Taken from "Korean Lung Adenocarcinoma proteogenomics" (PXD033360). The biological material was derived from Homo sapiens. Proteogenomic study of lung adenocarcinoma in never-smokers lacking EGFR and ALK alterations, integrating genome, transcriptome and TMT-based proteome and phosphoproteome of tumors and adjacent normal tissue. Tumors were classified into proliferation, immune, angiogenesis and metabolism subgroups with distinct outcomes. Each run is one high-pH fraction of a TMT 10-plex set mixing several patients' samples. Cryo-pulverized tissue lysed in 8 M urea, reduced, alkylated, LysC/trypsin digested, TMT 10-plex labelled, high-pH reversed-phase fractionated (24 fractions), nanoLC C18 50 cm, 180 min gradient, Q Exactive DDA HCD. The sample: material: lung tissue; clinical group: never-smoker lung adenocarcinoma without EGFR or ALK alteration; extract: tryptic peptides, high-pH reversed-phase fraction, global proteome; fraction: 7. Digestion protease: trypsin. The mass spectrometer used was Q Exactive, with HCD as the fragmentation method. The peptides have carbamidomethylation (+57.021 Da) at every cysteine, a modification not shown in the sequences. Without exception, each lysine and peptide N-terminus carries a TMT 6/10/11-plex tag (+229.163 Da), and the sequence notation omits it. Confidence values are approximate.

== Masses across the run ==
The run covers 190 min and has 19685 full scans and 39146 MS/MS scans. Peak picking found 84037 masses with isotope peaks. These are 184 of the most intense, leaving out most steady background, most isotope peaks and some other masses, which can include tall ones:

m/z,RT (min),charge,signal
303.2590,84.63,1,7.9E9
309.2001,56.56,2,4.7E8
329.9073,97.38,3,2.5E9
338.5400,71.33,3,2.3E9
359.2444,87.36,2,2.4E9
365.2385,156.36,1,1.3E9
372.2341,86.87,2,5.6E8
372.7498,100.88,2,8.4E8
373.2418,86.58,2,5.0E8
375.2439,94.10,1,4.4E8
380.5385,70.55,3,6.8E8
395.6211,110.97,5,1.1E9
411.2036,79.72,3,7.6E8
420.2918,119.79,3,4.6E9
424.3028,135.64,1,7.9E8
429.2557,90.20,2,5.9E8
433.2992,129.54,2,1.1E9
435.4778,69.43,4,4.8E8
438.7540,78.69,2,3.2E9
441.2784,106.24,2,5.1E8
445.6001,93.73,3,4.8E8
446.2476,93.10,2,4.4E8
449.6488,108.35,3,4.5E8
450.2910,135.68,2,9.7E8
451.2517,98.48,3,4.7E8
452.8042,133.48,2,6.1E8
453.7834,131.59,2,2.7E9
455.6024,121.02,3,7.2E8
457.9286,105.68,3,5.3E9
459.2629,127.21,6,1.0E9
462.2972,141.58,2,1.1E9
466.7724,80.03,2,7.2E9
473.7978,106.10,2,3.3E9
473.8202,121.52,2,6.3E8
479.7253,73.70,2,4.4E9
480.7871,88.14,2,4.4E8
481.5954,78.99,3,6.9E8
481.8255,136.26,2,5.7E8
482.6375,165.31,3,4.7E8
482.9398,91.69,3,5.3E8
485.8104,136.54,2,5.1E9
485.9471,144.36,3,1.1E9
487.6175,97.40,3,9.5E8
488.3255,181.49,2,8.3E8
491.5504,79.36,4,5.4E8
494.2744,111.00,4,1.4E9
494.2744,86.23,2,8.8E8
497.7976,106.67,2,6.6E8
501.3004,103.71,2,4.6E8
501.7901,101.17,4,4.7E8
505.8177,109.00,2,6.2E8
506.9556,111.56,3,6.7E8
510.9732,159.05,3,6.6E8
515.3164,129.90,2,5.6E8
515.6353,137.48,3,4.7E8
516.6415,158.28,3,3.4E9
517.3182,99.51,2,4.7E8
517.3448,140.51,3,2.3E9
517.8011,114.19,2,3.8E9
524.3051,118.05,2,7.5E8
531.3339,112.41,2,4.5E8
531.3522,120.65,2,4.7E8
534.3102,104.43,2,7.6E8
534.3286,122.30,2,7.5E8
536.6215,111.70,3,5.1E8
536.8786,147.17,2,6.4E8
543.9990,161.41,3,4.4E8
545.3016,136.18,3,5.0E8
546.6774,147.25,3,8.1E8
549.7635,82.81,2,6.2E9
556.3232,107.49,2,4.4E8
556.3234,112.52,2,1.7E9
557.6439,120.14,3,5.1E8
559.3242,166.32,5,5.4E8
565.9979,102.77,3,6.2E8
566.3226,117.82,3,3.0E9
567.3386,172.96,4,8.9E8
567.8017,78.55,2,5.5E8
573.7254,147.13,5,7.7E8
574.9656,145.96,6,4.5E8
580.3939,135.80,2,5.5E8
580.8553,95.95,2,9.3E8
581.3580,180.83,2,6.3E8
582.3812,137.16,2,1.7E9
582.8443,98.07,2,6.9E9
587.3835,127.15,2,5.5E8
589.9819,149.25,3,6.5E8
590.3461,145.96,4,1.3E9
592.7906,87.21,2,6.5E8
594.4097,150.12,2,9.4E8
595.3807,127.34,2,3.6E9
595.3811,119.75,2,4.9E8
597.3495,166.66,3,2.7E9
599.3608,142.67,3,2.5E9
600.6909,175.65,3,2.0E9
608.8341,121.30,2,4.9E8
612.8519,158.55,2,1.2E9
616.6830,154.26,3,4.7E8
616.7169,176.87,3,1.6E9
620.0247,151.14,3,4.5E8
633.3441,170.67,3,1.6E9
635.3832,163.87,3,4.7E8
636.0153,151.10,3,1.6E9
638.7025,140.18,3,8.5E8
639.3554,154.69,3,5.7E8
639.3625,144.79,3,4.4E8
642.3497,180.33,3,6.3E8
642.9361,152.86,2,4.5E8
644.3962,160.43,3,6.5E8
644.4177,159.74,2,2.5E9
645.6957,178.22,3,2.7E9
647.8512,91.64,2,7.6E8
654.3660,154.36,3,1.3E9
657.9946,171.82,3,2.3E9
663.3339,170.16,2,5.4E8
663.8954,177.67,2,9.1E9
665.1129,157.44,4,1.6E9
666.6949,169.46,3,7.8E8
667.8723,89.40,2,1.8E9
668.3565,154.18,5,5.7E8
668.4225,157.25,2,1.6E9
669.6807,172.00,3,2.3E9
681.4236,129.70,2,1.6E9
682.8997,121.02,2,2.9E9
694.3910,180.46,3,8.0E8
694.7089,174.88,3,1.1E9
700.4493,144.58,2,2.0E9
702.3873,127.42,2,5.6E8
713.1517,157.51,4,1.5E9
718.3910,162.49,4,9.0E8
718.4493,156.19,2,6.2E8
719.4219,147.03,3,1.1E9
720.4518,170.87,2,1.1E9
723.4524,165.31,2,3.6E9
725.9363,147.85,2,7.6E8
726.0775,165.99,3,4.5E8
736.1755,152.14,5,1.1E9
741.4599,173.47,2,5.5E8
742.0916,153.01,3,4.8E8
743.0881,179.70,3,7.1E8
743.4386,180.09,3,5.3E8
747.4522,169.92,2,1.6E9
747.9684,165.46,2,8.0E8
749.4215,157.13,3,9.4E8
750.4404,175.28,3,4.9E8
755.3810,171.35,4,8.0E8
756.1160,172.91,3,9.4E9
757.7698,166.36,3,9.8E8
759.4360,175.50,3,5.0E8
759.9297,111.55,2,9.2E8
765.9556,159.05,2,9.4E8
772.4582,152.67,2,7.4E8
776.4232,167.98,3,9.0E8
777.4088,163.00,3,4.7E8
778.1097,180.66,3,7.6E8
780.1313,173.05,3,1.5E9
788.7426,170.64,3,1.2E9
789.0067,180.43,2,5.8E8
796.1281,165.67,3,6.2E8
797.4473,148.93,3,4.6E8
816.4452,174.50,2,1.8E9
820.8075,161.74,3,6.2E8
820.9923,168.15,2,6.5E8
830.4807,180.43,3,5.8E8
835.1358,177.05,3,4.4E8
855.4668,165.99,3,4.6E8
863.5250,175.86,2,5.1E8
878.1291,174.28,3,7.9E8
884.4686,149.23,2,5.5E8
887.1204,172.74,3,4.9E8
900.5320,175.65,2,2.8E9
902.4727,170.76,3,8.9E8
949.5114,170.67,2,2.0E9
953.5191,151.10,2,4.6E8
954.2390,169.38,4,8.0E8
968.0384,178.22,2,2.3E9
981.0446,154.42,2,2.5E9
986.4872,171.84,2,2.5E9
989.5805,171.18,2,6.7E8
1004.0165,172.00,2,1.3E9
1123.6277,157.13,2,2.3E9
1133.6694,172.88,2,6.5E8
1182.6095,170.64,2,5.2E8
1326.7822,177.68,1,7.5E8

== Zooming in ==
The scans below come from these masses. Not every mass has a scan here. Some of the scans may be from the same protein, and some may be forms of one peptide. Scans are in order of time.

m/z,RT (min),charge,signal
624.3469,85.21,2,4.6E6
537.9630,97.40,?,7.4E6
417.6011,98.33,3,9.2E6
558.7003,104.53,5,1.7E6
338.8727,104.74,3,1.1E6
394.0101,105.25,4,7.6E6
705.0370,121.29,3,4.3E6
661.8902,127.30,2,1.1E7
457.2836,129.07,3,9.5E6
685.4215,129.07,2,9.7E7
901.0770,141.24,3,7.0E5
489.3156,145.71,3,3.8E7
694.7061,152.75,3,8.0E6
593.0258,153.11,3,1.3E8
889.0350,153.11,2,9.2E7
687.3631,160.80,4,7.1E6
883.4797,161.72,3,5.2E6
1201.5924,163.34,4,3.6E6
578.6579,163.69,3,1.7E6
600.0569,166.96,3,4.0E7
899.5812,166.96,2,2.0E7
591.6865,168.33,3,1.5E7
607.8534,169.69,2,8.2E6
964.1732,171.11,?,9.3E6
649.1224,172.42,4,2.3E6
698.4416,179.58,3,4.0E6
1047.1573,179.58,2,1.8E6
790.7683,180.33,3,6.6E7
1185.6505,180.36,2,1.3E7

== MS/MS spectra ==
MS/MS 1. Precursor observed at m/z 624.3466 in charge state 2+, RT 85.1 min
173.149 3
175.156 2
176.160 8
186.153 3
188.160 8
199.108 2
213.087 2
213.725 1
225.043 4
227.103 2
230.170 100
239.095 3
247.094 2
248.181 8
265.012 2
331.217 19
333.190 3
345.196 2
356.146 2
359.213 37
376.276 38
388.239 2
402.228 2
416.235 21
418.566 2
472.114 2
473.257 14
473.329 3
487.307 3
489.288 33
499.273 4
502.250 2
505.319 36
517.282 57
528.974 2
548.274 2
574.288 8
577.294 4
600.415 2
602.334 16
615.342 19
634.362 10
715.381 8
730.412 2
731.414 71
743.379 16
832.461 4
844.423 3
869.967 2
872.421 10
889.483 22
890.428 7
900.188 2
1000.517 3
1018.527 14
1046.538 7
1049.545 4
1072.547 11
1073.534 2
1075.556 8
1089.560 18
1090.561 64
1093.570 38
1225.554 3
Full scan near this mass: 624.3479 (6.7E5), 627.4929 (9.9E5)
Peak identities: cleaved tag (230.170), y(4) (731.414), b(3) (517.282), y(1) (376.276), b(1) (359.213), y(2) (505.319), a(3) (489.288), y(6) (889.483), b(2) (416.235), a(1) (331.217), prec-H2O++ (615.342), b(5) (743.379), b(6) (872.421), y(3) (634.362), a(5) (715.381), b(3)-H2O (499.273), y(5) (832.461), a(6) (844.423), y(2)-H2O (487.307), PE internal (227.103), PEE internal (356.146), a(2) (388.239), TP internal (199.108)
Possible identities:
* EGTPEEK	very high

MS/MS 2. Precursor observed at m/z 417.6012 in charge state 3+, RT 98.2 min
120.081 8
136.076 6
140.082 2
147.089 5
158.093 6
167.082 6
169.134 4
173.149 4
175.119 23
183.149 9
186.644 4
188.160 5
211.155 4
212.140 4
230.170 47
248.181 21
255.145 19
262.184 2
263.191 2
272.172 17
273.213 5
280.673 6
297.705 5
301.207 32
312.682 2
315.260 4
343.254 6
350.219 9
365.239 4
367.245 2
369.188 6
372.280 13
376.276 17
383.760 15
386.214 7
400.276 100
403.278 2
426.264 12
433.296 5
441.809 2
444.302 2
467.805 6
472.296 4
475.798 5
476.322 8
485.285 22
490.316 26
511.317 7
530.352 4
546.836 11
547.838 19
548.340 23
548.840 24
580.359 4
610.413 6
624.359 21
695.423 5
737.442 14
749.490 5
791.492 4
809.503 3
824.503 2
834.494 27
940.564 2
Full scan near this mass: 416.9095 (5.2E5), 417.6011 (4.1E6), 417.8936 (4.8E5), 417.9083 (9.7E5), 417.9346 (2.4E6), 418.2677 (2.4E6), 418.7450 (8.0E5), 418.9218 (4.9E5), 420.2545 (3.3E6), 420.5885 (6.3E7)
Peak identities: b(2) (400.276), cleaved tag (230.170), b(1) (301.207), y(7)-NH3 (834.494), b(7)++ (490.316), y(1) (175.119), y(4) (485.285), y(5)-NH3 (624.359), y(2)-NH3 (255.145), y(2) (272.172), b(5)++ (383.760), y(6)-NH3 (737.442), a(2) (372.280), y(7)++ (426.264), y(3) (386.214), y(1)-NH3 (158.093), b(4) (610.413), y(3)-NH3 (369.188), b(5)-NH3 (749.490), a(1) (273.213), y(8)++ (475.798), b(6)++ (433.296), PIRVN internal (580.359), PIR internal (367.245), y(5)-NH3++ (312.682)
Possible identities:
* AVPIRVNPR	very high

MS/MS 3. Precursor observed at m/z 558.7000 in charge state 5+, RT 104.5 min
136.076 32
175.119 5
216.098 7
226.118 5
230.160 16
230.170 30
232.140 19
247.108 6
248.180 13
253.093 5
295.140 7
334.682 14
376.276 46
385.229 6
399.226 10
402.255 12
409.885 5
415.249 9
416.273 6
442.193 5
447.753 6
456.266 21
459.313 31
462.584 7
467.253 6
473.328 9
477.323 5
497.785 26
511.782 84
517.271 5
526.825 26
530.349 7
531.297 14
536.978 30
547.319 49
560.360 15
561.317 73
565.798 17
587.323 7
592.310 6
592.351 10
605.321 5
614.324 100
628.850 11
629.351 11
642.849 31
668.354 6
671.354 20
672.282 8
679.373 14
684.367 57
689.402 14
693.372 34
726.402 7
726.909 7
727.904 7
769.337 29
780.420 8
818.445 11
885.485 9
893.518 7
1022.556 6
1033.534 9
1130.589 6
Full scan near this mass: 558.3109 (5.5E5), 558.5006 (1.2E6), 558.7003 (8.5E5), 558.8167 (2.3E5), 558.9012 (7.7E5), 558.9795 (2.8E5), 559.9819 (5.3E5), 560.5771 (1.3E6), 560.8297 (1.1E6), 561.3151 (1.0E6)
Peak identities: b(7)++ (511.782), b(8)++ (561.317), b(10)-H2O++ (684.367), y(1) (376.276), b(10)++ (693.372), imm Y (136.076), y(2)-H2O (459.313), b(9)++ (642.849), cleaved tag (230.170), y(2)-H2O++ (230.160), y(3)-CH4SO (560.360), y(4)-CH4SO (689.402), y(5)-CH4SO (818.445), b(5)++ (399.226), y(7)-CH4SO (1033.534), b(2) (415.249), b(5)-NH3 (780.420), SQ internal (216.098), b(6)++ (447.753), y(8)-CH4SO (1130.589), b(7) (1022.556), y(2) (477.323), QP internal (226.118), PSQE internal (442.193)
Possible identities:
* GQPREPQVYTLPPSQEEM(+15.99)TK	high

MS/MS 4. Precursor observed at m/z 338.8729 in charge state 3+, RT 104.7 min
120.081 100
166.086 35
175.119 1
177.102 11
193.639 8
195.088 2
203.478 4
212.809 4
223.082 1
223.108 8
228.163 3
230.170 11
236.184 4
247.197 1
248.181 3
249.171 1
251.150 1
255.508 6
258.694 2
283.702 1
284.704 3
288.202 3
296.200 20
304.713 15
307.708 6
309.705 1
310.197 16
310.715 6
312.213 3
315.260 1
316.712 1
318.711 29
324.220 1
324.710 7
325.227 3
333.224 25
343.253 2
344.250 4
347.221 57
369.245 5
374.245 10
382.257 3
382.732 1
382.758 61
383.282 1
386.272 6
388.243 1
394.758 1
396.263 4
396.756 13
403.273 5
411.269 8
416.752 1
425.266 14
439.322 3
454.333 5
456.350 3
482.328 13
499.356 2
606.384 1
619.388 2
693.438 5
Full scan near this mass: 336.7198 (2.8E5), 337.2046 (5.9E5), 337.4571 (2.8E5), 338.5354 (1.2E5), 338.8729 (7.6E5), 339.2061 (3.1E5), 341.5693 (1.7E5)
Peak identities: imm F (120.081), b(4)++ (347.221), y(1) (166.086), b(3)++ (318.711), b(3)-NH3++ (310.197), b(6)++ (425.266), b(5)++ (396.756), b(2)-NH3 (482.328), cleaved tag (230.170), y(2) (223.108), b(1)++ (193.639), b(1) (386.272), b(4) (693.438), b(3)-NH3 (619.388), b(2) (499.356), HG internal (195.088), IH internal (251.150), b(5)-NH3++ (388.243), b(6)-NH3++ (416.752), b(3)-H2O++ (309.705)
Possible identities:
* RIHGVGF	very high

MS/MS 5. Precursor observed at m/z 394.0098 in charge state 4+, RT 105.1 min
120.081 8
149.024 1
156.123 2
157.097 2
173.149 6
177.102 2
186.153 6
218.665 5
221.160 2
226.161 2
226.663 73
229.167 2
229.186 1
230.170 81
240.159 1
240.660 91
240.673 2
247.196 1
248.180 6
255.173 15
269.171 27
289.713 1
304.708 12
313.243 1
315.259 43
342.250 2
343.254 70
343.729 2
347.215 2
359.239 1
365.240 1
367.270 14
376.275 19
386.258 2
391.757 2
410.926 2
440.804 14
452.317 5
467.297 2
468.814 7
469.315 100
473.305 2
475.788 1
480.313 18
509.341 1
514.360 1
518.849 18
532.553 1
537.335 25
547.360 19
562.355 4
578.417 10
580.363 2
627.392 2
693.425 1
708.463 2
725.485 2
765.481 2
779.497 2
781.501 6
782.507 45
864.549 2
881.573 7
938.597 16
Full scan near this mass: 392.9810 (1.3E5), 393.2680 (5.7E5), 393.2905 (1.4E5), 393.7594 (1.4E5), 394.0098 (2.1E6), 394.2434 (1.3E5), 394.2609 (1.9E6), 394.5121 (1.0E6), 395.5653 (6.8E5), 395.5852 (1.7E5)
Peak identities: y(4)++ (469.315), b(2)++ (240.660), cleaved tag (230.170), b(1) (343.254), a(1) (315.259), b(3)++ (269.171), b(3) (537.335), y(6)++ (547.360), y(1) (376.275), y(5)++ (518.849), b(2) (480.313), y(2)++ (367.270), y(3)++ (440.804), imm F (120.081), a(2) (452.317), GFK internal (562.355), GV internal (157.097), y(7)+++ (410.926), b(5)++ (347.215), a(3) (509.341), b(5) (693.425), y(6)+++ (365.240)
Possible identities:
* IHGVGFKK	very high

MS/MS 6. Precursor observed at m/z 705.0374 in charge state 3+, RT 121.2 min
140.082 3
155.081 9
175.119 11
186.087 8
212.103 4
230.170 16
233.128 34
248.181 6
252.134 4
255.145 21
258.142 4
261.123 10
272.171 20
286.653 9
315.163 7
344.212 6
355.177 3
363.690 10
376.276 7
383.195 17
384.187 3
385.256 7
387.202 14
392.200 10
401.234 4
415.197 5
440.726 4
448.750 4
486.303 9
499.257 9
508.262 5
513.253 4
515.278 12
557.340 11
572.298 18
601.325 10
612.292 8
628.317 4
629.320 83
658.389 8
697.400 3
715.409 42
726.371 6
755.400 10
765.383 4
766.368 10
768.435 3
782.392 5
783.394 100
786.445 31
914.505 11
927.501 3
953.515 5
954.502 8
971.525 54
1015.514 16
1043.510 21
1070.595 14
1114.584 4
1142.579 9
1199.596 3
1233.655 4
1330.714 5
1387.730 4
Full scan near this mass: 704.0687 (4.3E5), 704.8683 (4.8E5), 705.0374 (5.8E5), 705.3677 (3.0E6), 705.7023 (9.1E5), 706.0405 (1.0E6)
Peak identities: b(7) (783.394), b(5) (629.320), y(10) (971.525), y(7) (715.409), PY-CO internal (233.128), y(8) (786.445), y(2)-NH3 (255.145), b(9) (1043.510), y(2) (272.171), b(4) (572.298), cleaved tag (230.170), a(9) (1015.514), y(11) (1070.595), b(3) (515.278), y(9) (914.505), y(1) (175.119), y(5) (557.340), b(7)-NH3 (766.368), PY internal (261.123), a(7) (755.400), a(5) (601.325), GP internal (155.081), b(10) (1142.579), y(4) (486.303), b(5)-NH3 (612.292), y(10)-NH3 (954.502), y(6) (658.389), GQ internal (186.087), y(3) (385.256), b(1) (344.212), b(6) (726.371), PGPY internal (415.197), y(13) (1330.714), y(10)-H2O (953.515), y(12) (1233.655), PGP internal (252.134), y(9)-H2O++ (448.750), GGP internal (212.103), b(7)-H2O (765.383), y(14) (1387.730), a(10) (1114.584), b(2) (401.234), y(7)-H2O (697.400), y(8)-H2O (768.435), b(11) (1199.596)
Possible identities:
* NGNGGPGPYVGQAGTATLPR	very high

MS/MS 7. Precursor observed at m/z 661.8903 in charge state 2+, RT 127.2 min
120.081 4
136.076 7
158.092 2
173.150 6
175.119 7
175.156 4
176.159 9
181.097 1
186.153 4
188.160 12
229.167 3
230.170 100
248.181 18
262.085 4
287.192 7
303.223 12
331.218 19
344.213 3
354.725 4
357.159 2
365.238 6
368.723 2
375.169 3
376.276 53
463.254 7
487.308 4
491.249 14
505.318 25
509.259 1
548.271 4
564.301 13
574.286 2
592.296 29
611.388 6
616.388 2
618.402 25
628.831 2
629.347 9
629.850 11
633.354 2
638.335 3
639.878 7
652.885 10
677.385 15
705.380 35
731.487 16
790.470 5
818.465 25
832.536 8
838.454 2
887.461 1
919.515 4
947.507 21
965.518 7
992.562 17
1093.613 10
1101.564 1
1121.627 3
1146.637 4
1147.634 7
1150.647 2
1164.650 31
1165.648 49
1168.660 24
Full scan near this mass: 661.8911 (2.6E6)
Peak identities: cleaved tag (230.170), y(1) (376.276), b(4) (705.380), b(3) (592.296), y(2) (505.318), b(5) (818.465), y(3) (618.402), b(6) (947.507), b(1) (331.218), y(6) (992.562), y(4) (731.487), a(4) (677.385), b(2) (491.249), a(3) (564.301), a(1) (303.223), prec-H2O++ (652.885), y(5) (832.536), a(2) (463.254), a(5) (790.470), a(6) (919.515), y(2)-H2O (487.308), CT internal (262.085), CTL internal (375.169), CTL-H2O internal (357.159), b(3)-H2O (574.286)
Possible identities:
* TCTLLEK	very high

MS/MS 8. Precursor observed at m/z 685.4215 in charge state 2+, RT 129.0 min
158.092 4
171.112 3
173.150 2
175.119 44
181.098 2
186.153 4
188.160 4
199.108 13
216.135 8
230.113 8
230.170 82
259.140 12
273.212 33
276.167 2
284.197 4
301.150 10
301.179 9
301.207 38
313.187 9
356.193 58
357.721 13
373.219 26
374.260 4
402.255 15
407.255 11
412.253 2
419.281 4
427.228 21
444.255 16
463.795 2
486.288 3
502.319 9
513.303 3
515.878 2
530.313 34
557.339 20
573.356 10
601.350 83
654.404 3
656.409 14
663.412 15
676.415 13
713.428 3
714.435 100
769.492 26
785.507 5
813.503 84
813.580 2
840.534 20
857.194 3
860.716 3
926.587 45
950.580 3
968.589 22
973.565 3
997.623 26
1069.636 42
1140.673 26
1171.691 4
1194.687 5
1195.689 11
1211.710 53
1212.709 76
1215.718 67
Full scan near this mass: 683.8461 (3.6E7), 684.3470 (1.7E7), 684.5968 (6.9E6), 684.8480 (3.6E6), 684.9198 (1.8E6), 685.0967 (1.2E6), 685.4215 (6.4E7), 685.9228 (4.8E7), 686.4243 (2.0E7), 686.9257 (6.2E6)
Peak identities: b(5) (714.435), b(6) (813.503), b(4) (601.350), cleaved tag (230.170), y(3)-NH3 (356.193), b(7) (926.587), y(1) (175.119), y(10) (1069.636), b(1) (301.207), b(3) (530.313), a(1) (273.212), y(7) (769.492), b(8) (997.623), y(3) (373.219), y(9) (968.589), y(4)-NH3 (427.228), y(5) (557.339), y(8) (840.534), y(4) (444.255), b(2) (402.255), y(6) (656.409), prec-H2O++ (676.415), PT internal (199.108), y(2)-NH3 (259.140), a(4) (573.356), TQA internal (301.150), QAL internal (313.187), a(3) (502.319), TQ internal (230.113), a(6) (785.507), ALV internal (284.197), a(2) (374.260), y(1)-NH3 (158.092), y(9)-H2O (950.580), PT-CO internal (171.112), PT-H2O internal (181.098), y(8)-NH3++ (412.253), y(2) (276.167)
Possible identities:
* ATQALVLAPTR	very high

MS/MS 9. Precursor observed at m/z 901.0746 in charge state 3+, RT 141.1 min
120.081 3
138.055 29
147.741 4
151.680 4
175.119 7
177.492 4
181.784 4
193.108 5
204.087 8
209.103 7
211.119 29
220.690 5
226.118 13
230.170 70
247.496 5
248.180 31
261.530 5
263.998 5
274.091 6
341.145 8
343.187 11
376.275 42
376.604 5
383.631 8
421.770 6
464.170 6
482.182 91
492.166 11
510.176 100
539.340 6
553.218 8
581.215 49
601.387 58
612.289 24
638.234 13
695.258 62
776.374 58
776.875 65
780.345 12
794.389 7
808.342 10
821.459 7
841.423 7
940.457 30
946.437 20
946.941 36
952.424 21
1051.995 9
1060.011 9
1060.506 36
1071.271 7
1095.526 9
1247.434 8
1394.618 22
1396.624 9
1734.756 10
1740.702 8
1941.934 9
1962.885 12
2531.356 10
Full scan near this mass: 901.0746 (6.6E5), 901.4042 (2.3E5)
Peak identities: no assignments
Possible identities: not identified

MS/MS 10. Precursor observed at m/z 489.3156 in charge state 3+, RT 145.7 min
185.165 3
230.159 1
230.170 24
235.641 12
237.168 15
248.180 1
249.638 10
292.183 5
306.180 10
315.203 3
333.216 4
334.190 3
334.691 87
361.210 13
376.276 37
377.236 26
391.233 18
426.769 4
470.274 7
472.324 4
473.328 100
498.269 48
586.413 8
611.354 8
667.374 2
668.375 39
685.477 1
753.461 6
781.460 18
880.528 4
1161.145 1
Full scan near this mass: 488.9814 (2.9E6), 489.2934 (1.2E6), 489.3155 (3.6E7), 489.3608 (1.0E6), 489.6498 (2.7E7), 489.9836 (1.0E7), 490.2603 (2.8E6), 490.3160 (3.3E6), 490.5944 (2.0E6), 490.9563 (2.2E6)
Peak identities: y(2) (473.328), b(4)++ (334.691), b(2) (498.269), b(4) (668.375), y(1) (376.276), cleaved tag (230.170), b(5) (781.460), b(5)++ (391.233), y(2)++ (237.168), b(1) (361.210), b(2)++ (249.638), b(3)++ (306.180), y(3) (586.413), b(3) (611.354), a(2) (470.274), a(5) (753.461), a(1) (333.216), b(6) (880.528), y(4) (685.477)
Possible identities:
* MHLGLVIPK	very high

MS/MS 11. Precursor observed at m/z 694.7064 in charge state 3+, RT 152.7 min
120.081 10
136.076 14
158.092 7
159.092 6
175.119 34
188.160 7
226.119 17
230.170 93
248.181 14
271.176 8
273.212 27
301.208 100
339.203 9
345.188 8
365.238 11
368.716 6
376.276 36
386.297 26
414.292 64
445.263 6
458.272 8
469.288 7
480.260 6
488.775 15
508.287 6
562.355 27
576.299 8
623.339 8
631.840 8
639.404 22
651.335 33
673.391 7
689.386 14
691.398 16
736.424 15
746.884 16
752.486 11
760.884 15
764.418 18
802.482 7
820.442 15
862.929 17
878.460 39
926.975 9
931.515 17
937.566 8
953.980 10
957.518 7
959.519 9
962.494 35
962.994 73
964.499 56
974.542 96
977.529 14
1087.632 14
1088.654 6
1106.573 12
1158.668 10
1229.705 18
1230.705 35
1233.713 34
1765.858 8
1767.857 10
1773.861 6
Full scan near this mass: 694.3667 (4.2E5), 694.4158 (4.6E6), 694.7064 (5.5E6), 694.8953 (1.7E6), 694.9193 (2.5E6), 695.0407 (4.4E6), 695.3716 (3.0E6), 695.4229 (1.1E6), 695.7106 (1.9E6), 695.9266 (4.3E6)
Peak identities: cleaved tag (230.170), b(5) (878.460), y(1) (376.276), b(3) (651.335), y(2) (562.355), b(4) (764.418), y(3) (691.398), y(5)++ (488.775), a(4) (736.424), b(10)++ (760.884), y(4) (820.442), imm Y (136.076), b(6) (977.529), b(7) (1106.573), imm F (120.081), b(6)-H2O (959.519), a(3) (623.339), b(8)++ (631.840), y(3)-H2O (673.391), imm W (159.092), y(5)-NH3++ (480.260)
Possible identities:
* Q(-17.03)FYINVEREEWK	moderate

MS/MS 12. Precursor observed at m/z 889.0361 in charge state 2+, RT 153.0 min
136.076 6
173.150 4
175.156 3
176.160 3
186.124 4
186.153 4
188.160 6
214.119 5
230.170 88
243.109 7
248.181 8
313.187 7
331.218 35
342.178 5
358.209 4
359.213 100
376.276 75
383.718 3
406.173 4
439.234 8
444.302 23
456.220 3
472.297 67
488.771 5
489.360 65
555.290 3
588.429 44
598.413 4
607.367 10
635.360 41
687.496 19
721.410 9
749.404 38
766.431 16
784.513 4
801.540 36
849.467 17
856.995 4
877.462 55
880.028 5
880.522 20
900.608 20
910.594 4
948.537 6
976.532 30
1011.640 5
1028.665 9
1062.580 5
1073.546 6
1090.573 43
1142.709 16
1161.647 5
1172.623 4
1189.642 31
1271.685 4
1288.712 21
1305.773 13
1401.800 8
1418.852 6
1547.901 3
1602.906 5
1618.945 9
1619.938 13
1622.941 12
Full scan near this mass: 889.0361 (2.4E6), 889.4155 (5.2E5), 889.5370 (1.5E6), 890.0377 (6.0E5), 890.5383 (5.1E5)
Peak identities: b(1) (359.213), cleaved tag (230.170), y(1) (376.276), b(2) (472.297), y(2) (489.360), b(5) (877.462), y(3) (588.429), b(7) (1090.573), b(3) (635.360), b(4) (749.404), y(5) (801.540), a(1) (331.218), b(8) (1189.642), b(6) (976.532), a(2) (444.302), b(9) (1288.712), prec-NH3++ (880.522), y(6) (900.608), y(4) (687.496), a(5) (849.467), y(8) (1142.709), y(9) (1305.773), a(3) (607.367), y(7) (1028.665), a(4) (721.410), b(10) (1401.800), VNV internal (313.187), NQ internal (243.109), a(6) (948.537), b(7)-NH3 (1073.546), y(10) (1418.852), imm Y (136.076), a(8) (1161.647), VN internal (214.119), prec-H2O++ (880.028), a(7) (1062.580), NQV internal (342.178), y(7)-NH3 (1011.640), YNQ internal (406.173), b(8)-NH3 (1172.623), VN-CO internal (186.124), b(9)-NH3 (1271.685), y(5)-NH3 (784.513), NQVN internal (456.220)
Possible identities:
* EIYNQVNVVLK	very high

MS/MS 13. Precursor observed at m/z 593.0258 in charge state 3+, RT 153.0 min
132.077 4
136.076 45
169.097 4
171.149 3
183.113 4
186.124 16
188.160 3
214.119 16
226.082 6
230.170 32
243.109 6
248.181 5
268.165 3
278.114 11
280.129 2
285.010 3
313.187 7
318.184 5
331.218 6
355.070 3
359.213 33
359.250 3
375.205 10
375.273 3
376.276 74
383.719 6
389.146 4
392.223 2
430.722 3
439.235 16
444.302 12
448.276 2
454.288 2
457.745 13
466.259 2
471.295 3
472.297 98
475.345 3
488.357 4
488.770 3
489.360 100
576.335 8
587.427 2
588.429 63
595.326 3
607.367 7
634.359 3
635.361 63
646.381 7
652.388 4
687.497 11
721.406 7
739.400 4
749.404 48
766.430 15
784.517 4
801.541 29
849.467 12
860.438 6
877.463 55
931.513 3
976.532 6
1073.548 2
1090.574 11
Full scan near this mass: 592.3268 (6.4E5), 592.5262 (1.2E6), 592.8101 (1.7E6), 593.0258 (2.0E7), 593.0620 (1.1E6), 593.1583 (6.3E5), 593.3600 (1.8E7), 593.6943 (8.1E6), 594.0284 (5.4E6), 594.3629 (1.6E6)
The same neutral mass as scan 12, at another charge and at about the same time. Shared peaks include that scan's b(5), b(6), b(7), y(1), y(2), y(3), y(4) and y(5).
Peak identities: y(2) (489.360), b(2) (472.297), y(1) (376.276), y(3) (588.429), b(3) (635.361), b(5) (877.463), b(4) (749.404), imm Y (136.076), b(1) (359.213), cleaved tag (230.170), y(5) (801.541), VN internal (214.119), VN-CO internal (186.124), a(5) (849.467), a(2) (444.302), b(7) (1090.574), y(4) (687.497), YN internal (278.114), a(3) (607.367), VNV internal (313.187), a(4) (721.406), b(5)-NH3 (860.438), b(6) (976.532), NQ internal (243.109), a(1) (331.218), y(5)-NH3 (784.517), y(1)-NH3 (359.250), b(2)-H2O (454.288), b(7)-NH3 (1073.548)
Possible identities:
* EIYNQVNVVLK	very high

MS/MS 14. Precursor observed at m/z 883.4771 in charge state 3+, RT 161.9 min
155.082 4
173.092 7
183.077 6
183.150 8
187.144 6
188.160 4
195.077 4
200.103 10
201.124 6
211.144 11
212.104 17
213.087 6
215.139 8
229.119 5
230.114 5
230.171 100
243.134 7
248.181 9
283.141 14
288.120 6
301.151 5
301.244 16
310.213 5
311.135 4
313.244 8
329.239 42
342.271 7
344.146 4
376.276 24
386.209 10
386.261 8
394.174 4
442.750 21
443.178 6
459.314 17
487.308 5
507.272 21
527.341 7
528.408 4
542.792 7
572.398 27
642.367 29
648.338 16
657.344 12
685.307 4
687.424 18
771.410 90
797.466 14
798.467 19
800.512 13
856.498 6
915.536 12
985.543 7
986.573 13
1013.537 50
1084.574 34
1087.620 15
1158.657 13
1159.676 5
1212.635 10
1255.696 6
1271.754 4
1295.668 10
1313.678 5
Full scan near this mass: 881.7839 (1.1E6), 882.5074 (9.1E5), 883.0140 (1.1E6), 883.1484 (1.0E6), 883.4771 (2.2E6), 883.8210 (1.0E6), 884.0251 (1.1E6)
Peak identities: cleaved tag (230.171), b(5) (771.410), b(7) (1013.537), b(1) (329.239), b(8) (1084.574), b(4) (642.367), y(3)-CH4SO (572.398), y(1) (376.276), y(4)-CH4SO (687.424), y(2)-CH4SO (459.314), a(1) (301.244), y(8)-CH4SO (1087.620), AQT-H2O internal (283.141), y(7)-CH4SO (986.573), y(9)-CH4SO (1158.657), y(5)-CH4SO (800.512), y(6)-CH4SO (915.536), b(9) (1212.635), b(10)-H2O (1295.668), b(3) (527.341), a(7) (985.543), PTDE internal (443.178), TAD internal (288.120), b(10) (1313.678), AQT internal (301.151), DLD internal (344.146), PTDEIE internal (685.307)
Possible identities:
* VPTDEIEAQTLATADLDLM(+15.99)K	high

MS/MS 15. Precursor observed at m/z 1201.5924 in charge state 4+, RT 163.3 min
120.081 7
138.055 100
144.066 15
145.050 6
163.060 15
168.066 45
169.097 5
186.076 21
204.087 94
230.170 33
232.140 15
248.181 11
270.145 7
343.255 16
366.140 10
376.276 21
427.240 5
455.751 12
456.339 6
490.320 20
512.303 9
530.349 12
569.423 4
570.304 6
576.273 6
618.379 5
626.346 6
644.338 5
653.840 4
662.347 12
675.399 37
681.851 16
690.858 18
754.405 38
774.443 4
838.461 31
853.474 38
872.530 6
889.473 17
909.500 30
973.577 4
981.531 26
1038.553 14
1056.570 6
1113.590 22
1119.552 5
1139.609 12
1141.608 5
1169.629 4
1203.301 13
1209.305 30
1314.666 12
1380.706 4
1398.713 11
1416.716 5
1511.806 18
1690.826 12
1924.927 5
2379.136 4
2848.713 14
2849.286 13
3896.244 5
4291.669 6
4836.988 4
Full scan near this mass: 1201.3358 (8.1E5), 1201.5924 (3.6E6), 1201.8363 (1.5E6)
Peak identities: HexNAc fragment oxonium (138.055), HexNAc oxonium (204.087), HexNAc-2H2O oxonium (168.066), cleaved tag (230.170), Y1+++ (1209.305), HexNAc-H2O oxonium (186.076), y(8) (889.473), b(1) (343.255), HexNAc fragment oxonium (144.066), y(2) (232.140), HexHexNAc oxonium (366.140), imm F (120.081), b(2) (456.339), b(6) (872.530), y(5) (576.273), Y0+++ (1141.608), b(3) (569.423), b(7) (973.577)
Possible identities:
* LLLSSETPIEGKNMSFVNDLTVTQDGR plus an N-glycan near 1379 Da; its composition is open, taking the precursor as the M+2 isotope peak	high

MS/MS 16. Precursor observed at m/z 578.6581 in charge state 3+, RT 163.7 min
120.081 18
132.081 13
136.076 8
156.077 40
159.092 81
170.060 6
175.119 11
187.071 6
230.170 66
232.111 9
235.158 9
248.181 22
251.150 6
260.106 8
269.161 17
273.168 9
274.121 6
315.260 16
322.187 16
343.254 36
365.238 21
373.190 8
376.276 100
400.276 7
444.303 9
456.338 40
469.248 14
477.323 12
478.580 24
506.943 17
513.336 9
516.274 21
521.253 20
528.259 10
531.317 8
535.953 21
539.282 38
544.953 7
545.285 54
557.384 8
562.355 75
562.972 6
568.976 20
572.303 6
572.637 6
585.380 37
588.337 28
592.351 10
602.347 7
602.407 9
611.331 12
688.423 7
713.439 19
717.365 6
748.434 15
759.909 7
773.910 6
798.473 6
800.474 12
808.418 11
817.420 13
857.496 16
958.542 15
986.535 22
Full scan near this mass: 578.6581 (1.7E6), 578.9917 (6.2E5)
Peak identities: y(1) (376.276), imm W (159.092), y(2) (562.355), cleaved tag (230.170), b(2) (456.338), b(3) (585.380), b(1) (343.254), b(7) (986.535), b(4) (713.439), b(6) (857.496), a(1) (315.260), a(7) (958.542), y(3) (748.434), b(5) (800.474), y(2)-NH3++ (273.168), a(3) (557.384)
Possible identities:
* ILEQSGEWWK	very high

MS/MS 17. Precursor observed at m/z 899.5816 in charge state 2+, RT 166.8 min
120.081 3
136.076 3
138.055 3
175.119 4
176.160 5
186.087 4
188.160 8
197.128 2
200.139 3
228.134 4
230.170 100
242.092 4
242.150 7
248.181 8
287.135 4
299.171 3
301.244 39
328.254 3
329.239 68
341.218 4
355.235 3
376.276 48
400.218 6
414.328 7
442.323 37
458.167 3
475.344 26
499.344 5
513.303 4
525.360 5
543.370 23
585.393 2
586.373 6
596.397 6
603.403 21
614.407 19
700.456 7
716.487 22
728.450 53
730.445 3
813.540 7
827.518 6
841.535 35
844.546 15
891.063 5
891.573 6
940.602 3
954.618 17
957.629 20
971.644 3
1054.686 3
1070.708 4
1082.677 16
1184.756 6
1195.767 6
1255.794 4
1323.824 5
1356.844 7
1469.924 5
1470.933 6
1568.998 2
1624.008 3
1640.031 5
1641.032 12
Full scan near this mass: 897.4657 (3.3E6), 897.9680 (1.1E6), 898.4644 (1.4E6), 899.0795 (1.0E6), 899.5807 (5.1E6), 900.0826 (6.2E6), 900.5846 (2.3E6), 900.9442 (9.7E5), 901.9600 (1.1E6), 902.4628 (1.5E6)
Peak identities: cleaved tag (230.170), b(1) (329.239), b(5) (728.450), y(1) (376.276), a(1) (301.244), b(2) (442.323), b(6) (841.535), y(2) (475.344), b(3) (543.370), y(4) (716.487), y(3) (603.403), y(6) (957.629), b(4) (614.407), b(7) (954.618), b(8) (1082.677), y(5) (844.546), LQ internal (242.150), a(2) (414.328), y(10) (1356.844), a(6) (813.540), a(5) (700.456), prec-NH3++ isotope (891.573), y(8) (1184.756), b(9) (1195.767), b(4)-H2O (596.397), y(3)-NH3 (586.373), y(11) isotope (1470.933), ITAN internal (400.218), y(5)-NH3 (827.518), b(10) (1323.824), y(11) (1469.924), prec-NH3++ (891.063), b(3)-H2O (525.360), y(7) (1070.708), y(9) (1255.794), NI internal (228.134), AN internal (186.087), NIL internal (341.218), TAN internal (287.135), NI-CO internal (200.139), ILQ internal (355.235), y(6)-NH3 (940.602), ANI internal (299.171), a(8) (1054.686), y(3)-H2O (585.393)
Possible identities:
* VITANILQLQVK	very high

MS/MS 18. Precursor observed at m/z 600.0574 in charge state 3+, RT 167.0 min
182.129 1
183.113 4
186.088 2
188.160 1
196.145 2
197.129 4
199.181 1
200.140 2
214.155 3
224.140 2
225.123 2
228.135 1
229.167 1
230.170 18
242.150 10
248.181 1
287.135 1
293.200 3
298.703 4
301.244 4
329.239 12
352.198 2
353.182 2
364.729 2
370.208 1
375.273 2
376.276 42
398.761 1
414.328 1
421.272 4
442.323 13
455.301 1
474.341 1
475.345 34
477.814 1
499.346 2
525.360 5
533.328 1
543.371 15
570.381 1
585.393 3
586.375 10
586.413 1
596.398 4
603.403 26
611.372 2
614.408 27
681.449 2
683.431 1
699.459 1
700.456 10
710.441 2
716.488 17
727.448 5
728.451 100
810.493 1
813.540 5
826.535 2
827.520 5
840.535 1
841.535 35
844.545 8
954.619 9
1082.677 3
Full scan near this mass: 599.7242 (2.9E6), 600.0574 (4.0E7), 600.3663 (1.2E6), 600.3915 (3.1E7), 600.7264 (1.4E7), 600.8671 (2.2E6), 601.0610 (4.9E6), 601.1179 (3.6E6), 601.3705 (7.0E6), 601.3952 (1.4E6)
The same neutral mass as scan 17, in a different charge state and at about the same time. Recurring here: scan 17's b(6), b(7), b(8), y(1), y(2), y(3), y(4) and y(5).
Peak identities: b(5) (728.451), y(1) (376.276), b(6) (841.535), y(2) (475.345), b(4) (614.408), y(3) (603.403), cleaved tag (230.170), y(4) (716.488), b(3) (543.371), b(2) (442.323), b(1) (329.239), a(5) (700.456), y(3)-NH3 (586.375), LQ internal (242.150), b(7) (954.619), y(5) (844.545), b(3)-H2O (525.360), y(5)-NH3 (827.520), a(6) (813.540), b(4)-H2O (596.398), a(1) (301.244), y(3)-H2O (585.393), LQ-CO internal (214.155), b(8) (1082.677), AN internal (186.088), NI-CO internal (200.140), b(5)-H2O (710.441), a(2) (414.328), QLQ internal (370.208), a(4) (586.413), y(4)-NH3 (699.459), TAN internal (287.135), NI internal (228.135)
Possible identities:
* VITANILQLQVK	very high

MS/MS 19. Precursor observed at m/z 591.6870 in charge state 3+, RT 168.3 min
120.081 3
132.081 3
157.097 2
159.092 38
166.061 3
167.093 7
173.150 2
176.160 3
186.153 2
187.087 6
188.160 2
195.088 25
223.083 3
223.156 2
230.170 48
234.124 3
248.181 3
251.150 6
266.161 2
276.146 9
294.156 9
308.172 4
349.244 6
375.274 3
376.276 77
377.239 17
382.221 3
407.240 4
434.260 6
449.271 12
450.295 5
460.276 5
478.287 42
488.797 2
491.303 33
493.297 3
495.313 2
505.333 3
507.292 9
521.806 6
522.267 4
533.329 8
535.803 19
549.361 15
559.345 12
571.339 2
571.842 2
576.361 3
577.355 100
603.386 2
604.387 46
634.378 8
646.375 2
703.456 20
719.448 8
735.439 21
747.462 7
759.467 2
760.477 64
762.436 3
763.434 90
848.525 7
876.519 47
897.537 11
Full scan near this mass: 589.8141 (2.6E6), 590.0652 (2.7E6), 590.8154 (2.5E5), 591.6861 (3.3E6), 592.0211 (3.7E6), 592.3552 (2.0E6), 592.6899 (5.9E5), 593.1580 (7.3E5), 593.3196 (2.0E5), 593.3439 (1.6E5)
Peak identities: b(3) (577.355), b(4) (763.434), y(1) (376.276), y(5) (760.477), cleaved tag (230.170), b(5) (876.519), y(3) (604.387), b(2) (478.287), imm W (159.092), y(2) (491.303), HG internal (195.088), a(4) (735.439), y(4) (703.456), b(7)++ (535.803), b(1) (377.239), a(3) (549.361), b(3)-H2O (559.345), y(6)++ (449.271), y(6) (897.537), HGV internal (294.156), b(6)++ (507.292), a(5) (848.525), HG-CO internal (167.093), a(1) (349.244), LH internal (251.150), a(2) (450.295), b(2)-H2O (460.276), LHG internal (308.172), LHGV internal (407.240), imm F (120.081), LH-CO internal (223.156), GV internal (157.097)
Possible identities:
* FTVWLHGVLDK	very high

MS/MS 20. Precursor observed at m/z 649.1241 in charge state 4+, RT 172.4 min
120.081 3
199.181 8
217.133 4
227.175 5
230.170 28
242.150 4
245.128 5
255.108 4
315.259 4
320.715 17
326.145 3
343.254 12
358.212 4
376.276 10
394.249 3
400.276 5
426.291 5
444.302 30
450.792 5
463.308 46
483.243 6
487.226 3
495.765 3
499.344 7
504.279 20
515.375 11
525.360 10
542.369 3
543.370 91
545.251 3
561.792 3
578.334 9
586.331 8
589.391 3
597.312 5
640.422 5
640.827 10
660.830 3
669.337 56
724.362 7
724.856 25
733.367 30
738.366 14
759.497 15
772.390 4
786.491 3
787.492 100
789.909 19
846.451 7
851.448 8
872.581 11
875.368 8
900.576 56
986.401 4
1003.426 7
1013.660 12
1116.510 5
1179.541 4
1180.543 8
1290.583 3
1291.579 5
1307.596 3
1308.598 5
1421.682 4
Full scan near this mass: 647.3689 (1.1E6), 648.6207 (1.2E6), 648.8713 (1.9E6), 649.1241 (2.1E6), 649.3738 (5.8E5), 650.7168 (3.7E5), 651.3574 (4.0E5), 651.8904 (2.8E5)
Peak identities: b(5) (787.492), b(3) (543.370), b(6) (900.576), y(10)++ (669.337), y(2) (463.308), y(11)++ (733.367), b(2) (444.302), cleaved tag (230.170), y(11)-NH3++ (724.856), y(6)++ (504.279), y(12)++ (789.909), a(5) (759.497), y(4) (738.366), b(7) (1013.660), b(1) (343.254), a(3) (515.375), a(6) (872.581), y(1) (376.276), y(9)++ (640.827), b(3)-H2O (525.360), y(3) (578.334), LL-CO internal (199.181), y(5) (851.448), y(11)-H2O++ (724.362), y(13)++ (846.451), PF internal (245.128), b(4) (640.422), b(2)-H2O (426.291), y(8)++ (597.312), LL internal (227.175), a(1) (315.259), PFL internal (358.212), PF-CO internal (217.133), LQ internal (242.150), imm F (120.081), y(6)-NH3++ (495.765), y(7)++ (561.792), y(10)-NH3++ (660.830), DRLC internal (545.251)
Possible identities:
* LTVPFLLLQGSADRLCDSK as its M+2 isotope	very high

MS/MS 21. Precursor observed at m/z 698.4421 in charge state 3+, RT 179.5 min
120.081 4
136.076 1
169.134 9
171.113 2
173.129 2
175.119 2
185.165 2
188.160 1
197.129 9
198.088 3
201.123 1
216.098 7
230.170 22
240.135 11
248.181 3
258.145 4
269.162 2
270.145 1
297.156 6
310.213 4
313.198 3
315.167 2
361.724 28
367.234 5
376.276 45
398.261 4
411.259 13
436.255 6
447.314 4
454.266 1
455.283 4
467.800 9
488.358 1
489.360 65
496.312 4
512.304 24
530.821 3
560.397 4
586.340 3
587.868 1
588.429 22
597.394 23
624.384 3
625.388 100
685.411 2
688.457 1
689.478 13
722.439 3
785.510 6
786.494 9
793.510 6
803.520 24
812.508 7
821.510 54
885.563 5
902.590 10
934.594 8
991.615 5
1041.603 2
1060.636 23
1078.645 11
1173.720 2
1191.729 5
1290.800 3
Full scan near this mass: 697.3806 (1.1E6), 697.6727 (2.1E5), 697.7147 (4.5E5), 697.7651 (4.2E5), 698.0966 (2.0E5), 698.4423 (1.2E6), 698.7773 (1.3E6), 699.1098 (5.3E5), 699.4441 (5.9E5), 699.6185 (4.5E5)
Peak identities: b(5) (625.388), y(2) (489.360), b(7) (821.510), y(1) (376.276), b(4) (512.304), y(5) (803.520), b(10)-H2O (1060.636), a(5) (597.394), cleaved tag (230.170), y(3) (588.429), y(4) (689.478), LGS-H2O internal (240.135), b(10) (1078.645), y(6) (902.590), PV-CO internal (169.134), PV internal (197.129), y(5)-NH3 (786.494), b(8) (934.594), NT internal (216.098), y(5)-H2O (785.510), VNT-H2O internal (297.156), a(7) (793.510), GIPV internal (367.234), b(11) (1191.729), b(9) (991.615), y(6)-NH3 (885.563), LGS internal (258.145), b(3) (455.283), IPV internal (310.213), b(2) (398.261), b(6) (722.439), NT-H2O internal (198.088), b(12) (1290.800), VNT internal (315.167), SL-CO internal (173.129), GI internal (171.113), b(11)-H2O (1173.720), PVLGS internal (454.266), SL internal (201.123)
Possible identities:
* PAGGIPVLGSLVNTVLK	very high

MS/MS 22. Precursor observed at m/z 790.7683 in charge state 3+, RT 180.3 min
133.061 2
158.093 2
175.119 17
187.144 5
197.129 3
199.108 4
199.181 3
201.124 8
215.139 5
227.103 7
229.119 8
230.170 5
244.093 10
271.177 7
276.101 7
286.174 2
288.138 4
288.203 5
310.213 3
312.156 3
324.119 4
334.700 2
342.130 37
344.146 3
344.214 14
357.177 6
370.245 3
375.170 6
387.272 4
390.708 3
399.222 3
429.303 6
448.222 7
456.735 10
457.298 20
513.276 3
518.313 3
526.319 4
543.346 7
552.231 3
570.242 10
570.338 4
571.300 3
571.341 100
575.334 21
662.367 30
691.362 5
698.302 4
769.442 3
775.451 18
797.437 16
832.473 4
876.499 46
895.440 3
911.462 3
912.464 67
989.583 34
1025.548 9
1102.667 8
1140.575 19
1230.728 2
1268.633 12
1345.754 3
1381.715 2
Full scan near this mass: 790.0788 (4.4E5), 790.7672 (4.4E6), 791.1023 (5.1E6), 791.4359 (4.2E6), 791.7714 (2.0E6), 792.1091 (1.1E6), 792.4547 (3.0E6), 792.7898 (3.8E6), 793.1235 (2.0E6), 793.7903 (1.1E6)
Peak identities: b(3) (571.341), b(6) (912.464), y(8) (876.499), PED internal (342.130), y(9) (989.583), y(6) (662.367), y(5) (575.334), b(2) (457.298), b(8) (1140.575), y(7) (775.451), y(1) (175.119), b(5) (797.437), b(1) (344.214), b(9) (1268.633), DQ internal (244.093), PEDID internal (570.242), b(7) (1025.548), IS internal (201.124), y(10) (1102.667), DI internal (229.119), a(3) (543.346), y(2)-NH3 (271.177), SGM internal (276.101), PE internal (227.103), SGMV internal (375.170), a(2) (429.303), IDQ internal (357.177), IT-CO internal (187.144), cleaved tag (230.170), y(2) (288.203), IT internal (215.139), PED-H2O internal (324.119), PE-CO internal (199.108), GMV internal (288.138), PEDIDQ internal (698.302), y(3) (387.272), b(6)-NH3 (895.440), DID internal (344.146), IT-H2O internal (197.129), y(4) (518.313), y(12) (1345.754), y(3)-NH3 (370.245), a(5) (769.442), y(11) (1230.728), b(10) (1381.715), y(1)-NH3 (158.093)
Possible identities:
* NLNPEDIDQLITISGMVIR	very high

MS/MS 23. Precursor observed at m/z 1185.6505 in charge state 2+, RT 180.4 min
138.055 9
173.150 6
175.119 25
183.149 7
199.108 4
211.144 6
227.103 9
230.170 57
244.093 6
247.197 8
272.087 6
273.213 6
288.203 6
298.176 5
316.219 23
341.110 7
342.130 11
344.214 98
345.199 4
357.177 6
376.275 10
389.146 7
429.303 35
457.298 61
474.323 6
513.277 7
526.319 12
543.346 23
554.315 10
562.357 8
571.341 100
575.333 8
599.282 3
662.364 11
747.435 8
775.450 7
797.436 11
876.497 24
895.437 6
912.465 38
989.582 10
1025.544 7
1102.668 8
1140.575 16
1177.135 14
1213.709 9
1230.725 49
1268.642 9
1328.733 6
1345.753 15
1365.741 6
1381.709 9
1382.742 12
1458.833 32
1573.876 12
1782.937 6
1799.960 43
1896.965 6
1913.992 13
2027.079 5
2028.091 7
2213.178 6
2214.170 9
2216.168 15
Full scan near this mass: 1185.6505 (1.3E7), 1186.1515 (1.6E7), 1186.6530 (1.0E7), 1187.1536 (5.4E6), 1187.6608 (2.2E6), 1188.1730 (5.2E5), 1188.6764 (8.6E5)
The same neutral mass as scan 22, in a different charge state and at about the same time. Shared peaks include that scan's y(5), y(6), y(7), y(8), y(9), y(10), y(11) and y(12).
Peak identities: b(3) (571.341), b(1) (344.214), b(2) (457.298), cleaved tag (230.170), y(11) (1230.725), y(16) (1799.960), b(6) (912.465), a(2) (429.303), y(13) (1458.833), y(1) (175.119), y(8) (876.497), a(1) (316.219), a(3) (543.346), b(8) (1140.575), y(12) (1345.753), prec-NH3++ (1177.135), y(17) (1913.992), y(14) (1573.876), y(6) (662.364), b(5) (797.436), PED internal (342.130), b(3)-NH3 (554.315), y(9) (989.582), b(10) (1381.709), b(9) (1268.642), PE internal (227.103), y(11)-NH3 (1213.709), y(5) (575.333), y(10) (1102.668), b(7) (1025.544), y(18) isotope (2028.091), y(7) (775.450), y(17)-NH3 (1896.965), b(6)-NH3 (895.437), IDQ internal (357.177), y(2) (288.203), y(12)-NH3 (1328.733), y(16)-NH3 (1782.937), DQ internal (244.093), y(18) (2027.079), PE-CO internal (199.108)
Possible identities:
* NLNPEDIDQLITISGMVIR	very high

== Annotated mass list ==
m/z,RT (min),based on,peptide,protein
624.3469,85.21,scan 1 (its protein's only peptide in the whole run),EGTPEEK,RABL3 (rests on one peptide)
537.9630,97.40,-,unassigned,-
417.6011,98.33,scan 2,AVPIRVNPR,MCM4
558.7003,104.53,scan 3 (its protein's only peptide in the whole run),GQPREPQVYTLPPSQEEM(+15.99)TK,IGHG4 (rests on one peptide)
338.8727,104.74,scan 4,RIHGVGF,RPL31
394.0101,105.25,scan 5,IHGVGFKK,RPL31
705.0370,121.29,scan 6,NGNGGPGPYVGQAGTATLPR,CTNND1
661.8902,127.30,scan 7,TCTLLEK,ASPH
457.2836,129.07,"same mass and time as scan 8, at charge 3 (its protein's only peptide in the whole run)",ATQALVLAPTR,EIF4A1 (rests on one peptide)
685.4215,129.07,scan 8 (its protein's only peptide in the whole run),ATQALVLAPTR,EIF4A1 (rests on one peptide)
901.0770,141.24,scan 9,unassigned,-
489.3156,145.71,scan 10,MHLGLVIPK,ASPH
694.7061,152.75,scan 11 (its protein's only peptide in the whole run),Q(-17.03)FYINVEREEWK (uncertain),"EIF4A1 (or a close relative), if the peptide is right (rests on one peptide)"
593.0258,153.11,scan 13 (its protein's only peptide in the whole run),EIYNQVNVVLK,CYRIB (rests on one peptide)
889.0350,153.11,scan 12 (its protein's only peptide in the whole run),EIYNQVNVVLK,CYRIB (rests on one peptide)
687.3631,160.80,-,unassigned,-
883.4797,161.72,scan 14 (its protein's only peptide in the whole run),VPTDEIEAQTLATADLDLM(+15.99)K,SLC4A2 (rests on one peptide)
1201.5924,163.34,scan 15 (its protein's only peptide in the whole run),"LLLSSETPIEGKNMSFVNDLTVTQDGR carrying about 1379 Da of N-glycan of unsettled composition, taking the precursor as the M+2 isotope peak",APMAP (rests on one peptide)
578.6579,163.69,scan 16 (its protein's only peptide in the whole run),ILEQSGEWWK,LCK (rests on one peptide)
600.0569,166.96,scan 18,VITANILQLQVK,BPIFB1
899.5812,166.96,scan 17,VITANILQLQVK,BPIFB1
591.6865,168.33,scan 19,FTVWLHGVLDK,ZC3H14
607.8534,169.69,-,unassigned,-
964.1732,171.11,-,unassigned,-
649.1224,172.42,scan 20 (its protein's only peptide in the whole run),LTVPFLLLQGSADRLCDSK as its M+2 isotope,MGLL (rests on one peptide)
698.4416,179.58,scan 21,PAGGIPVLGSLVNTVLK,BPIFB1
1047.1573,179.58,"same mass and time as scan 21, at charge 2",PAGGIPVLGSLVNTVLK,BPIFB1
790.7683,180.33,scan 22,NLNPEDIDQLITISGMVIR,MCM4
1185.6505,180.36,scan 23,NLNPEDIDQLITISGMVIR,MCM4

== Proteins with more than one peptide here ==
- Scans 2, 22 and 23: 2 peptides of DNA replication licensing factor MCM4 (MCM4, P33991). These scans cover residues 273-291 and 396-404 of its 863 residues.
- Scans 4 and 5: 2 peptides of Large ribosomal subunit protein eL31 (RPL31, P62899). These scans cover residues 32-40 of its 125 residues.
- Scans 7 and 10: 2 peptides of Aspartyl/asparaginyl beta-hydroxylase (ASPH, Q12797). These scans cover residues 647-653 and 689-697 of its 758 residues.
- Scans 17, 18 and 21: 2 peptides of BPI fold-containing family B member 1 (BPIFB1, Q8TDL5). These scans cover residues 66-82 and 89-100 of its 484 residues.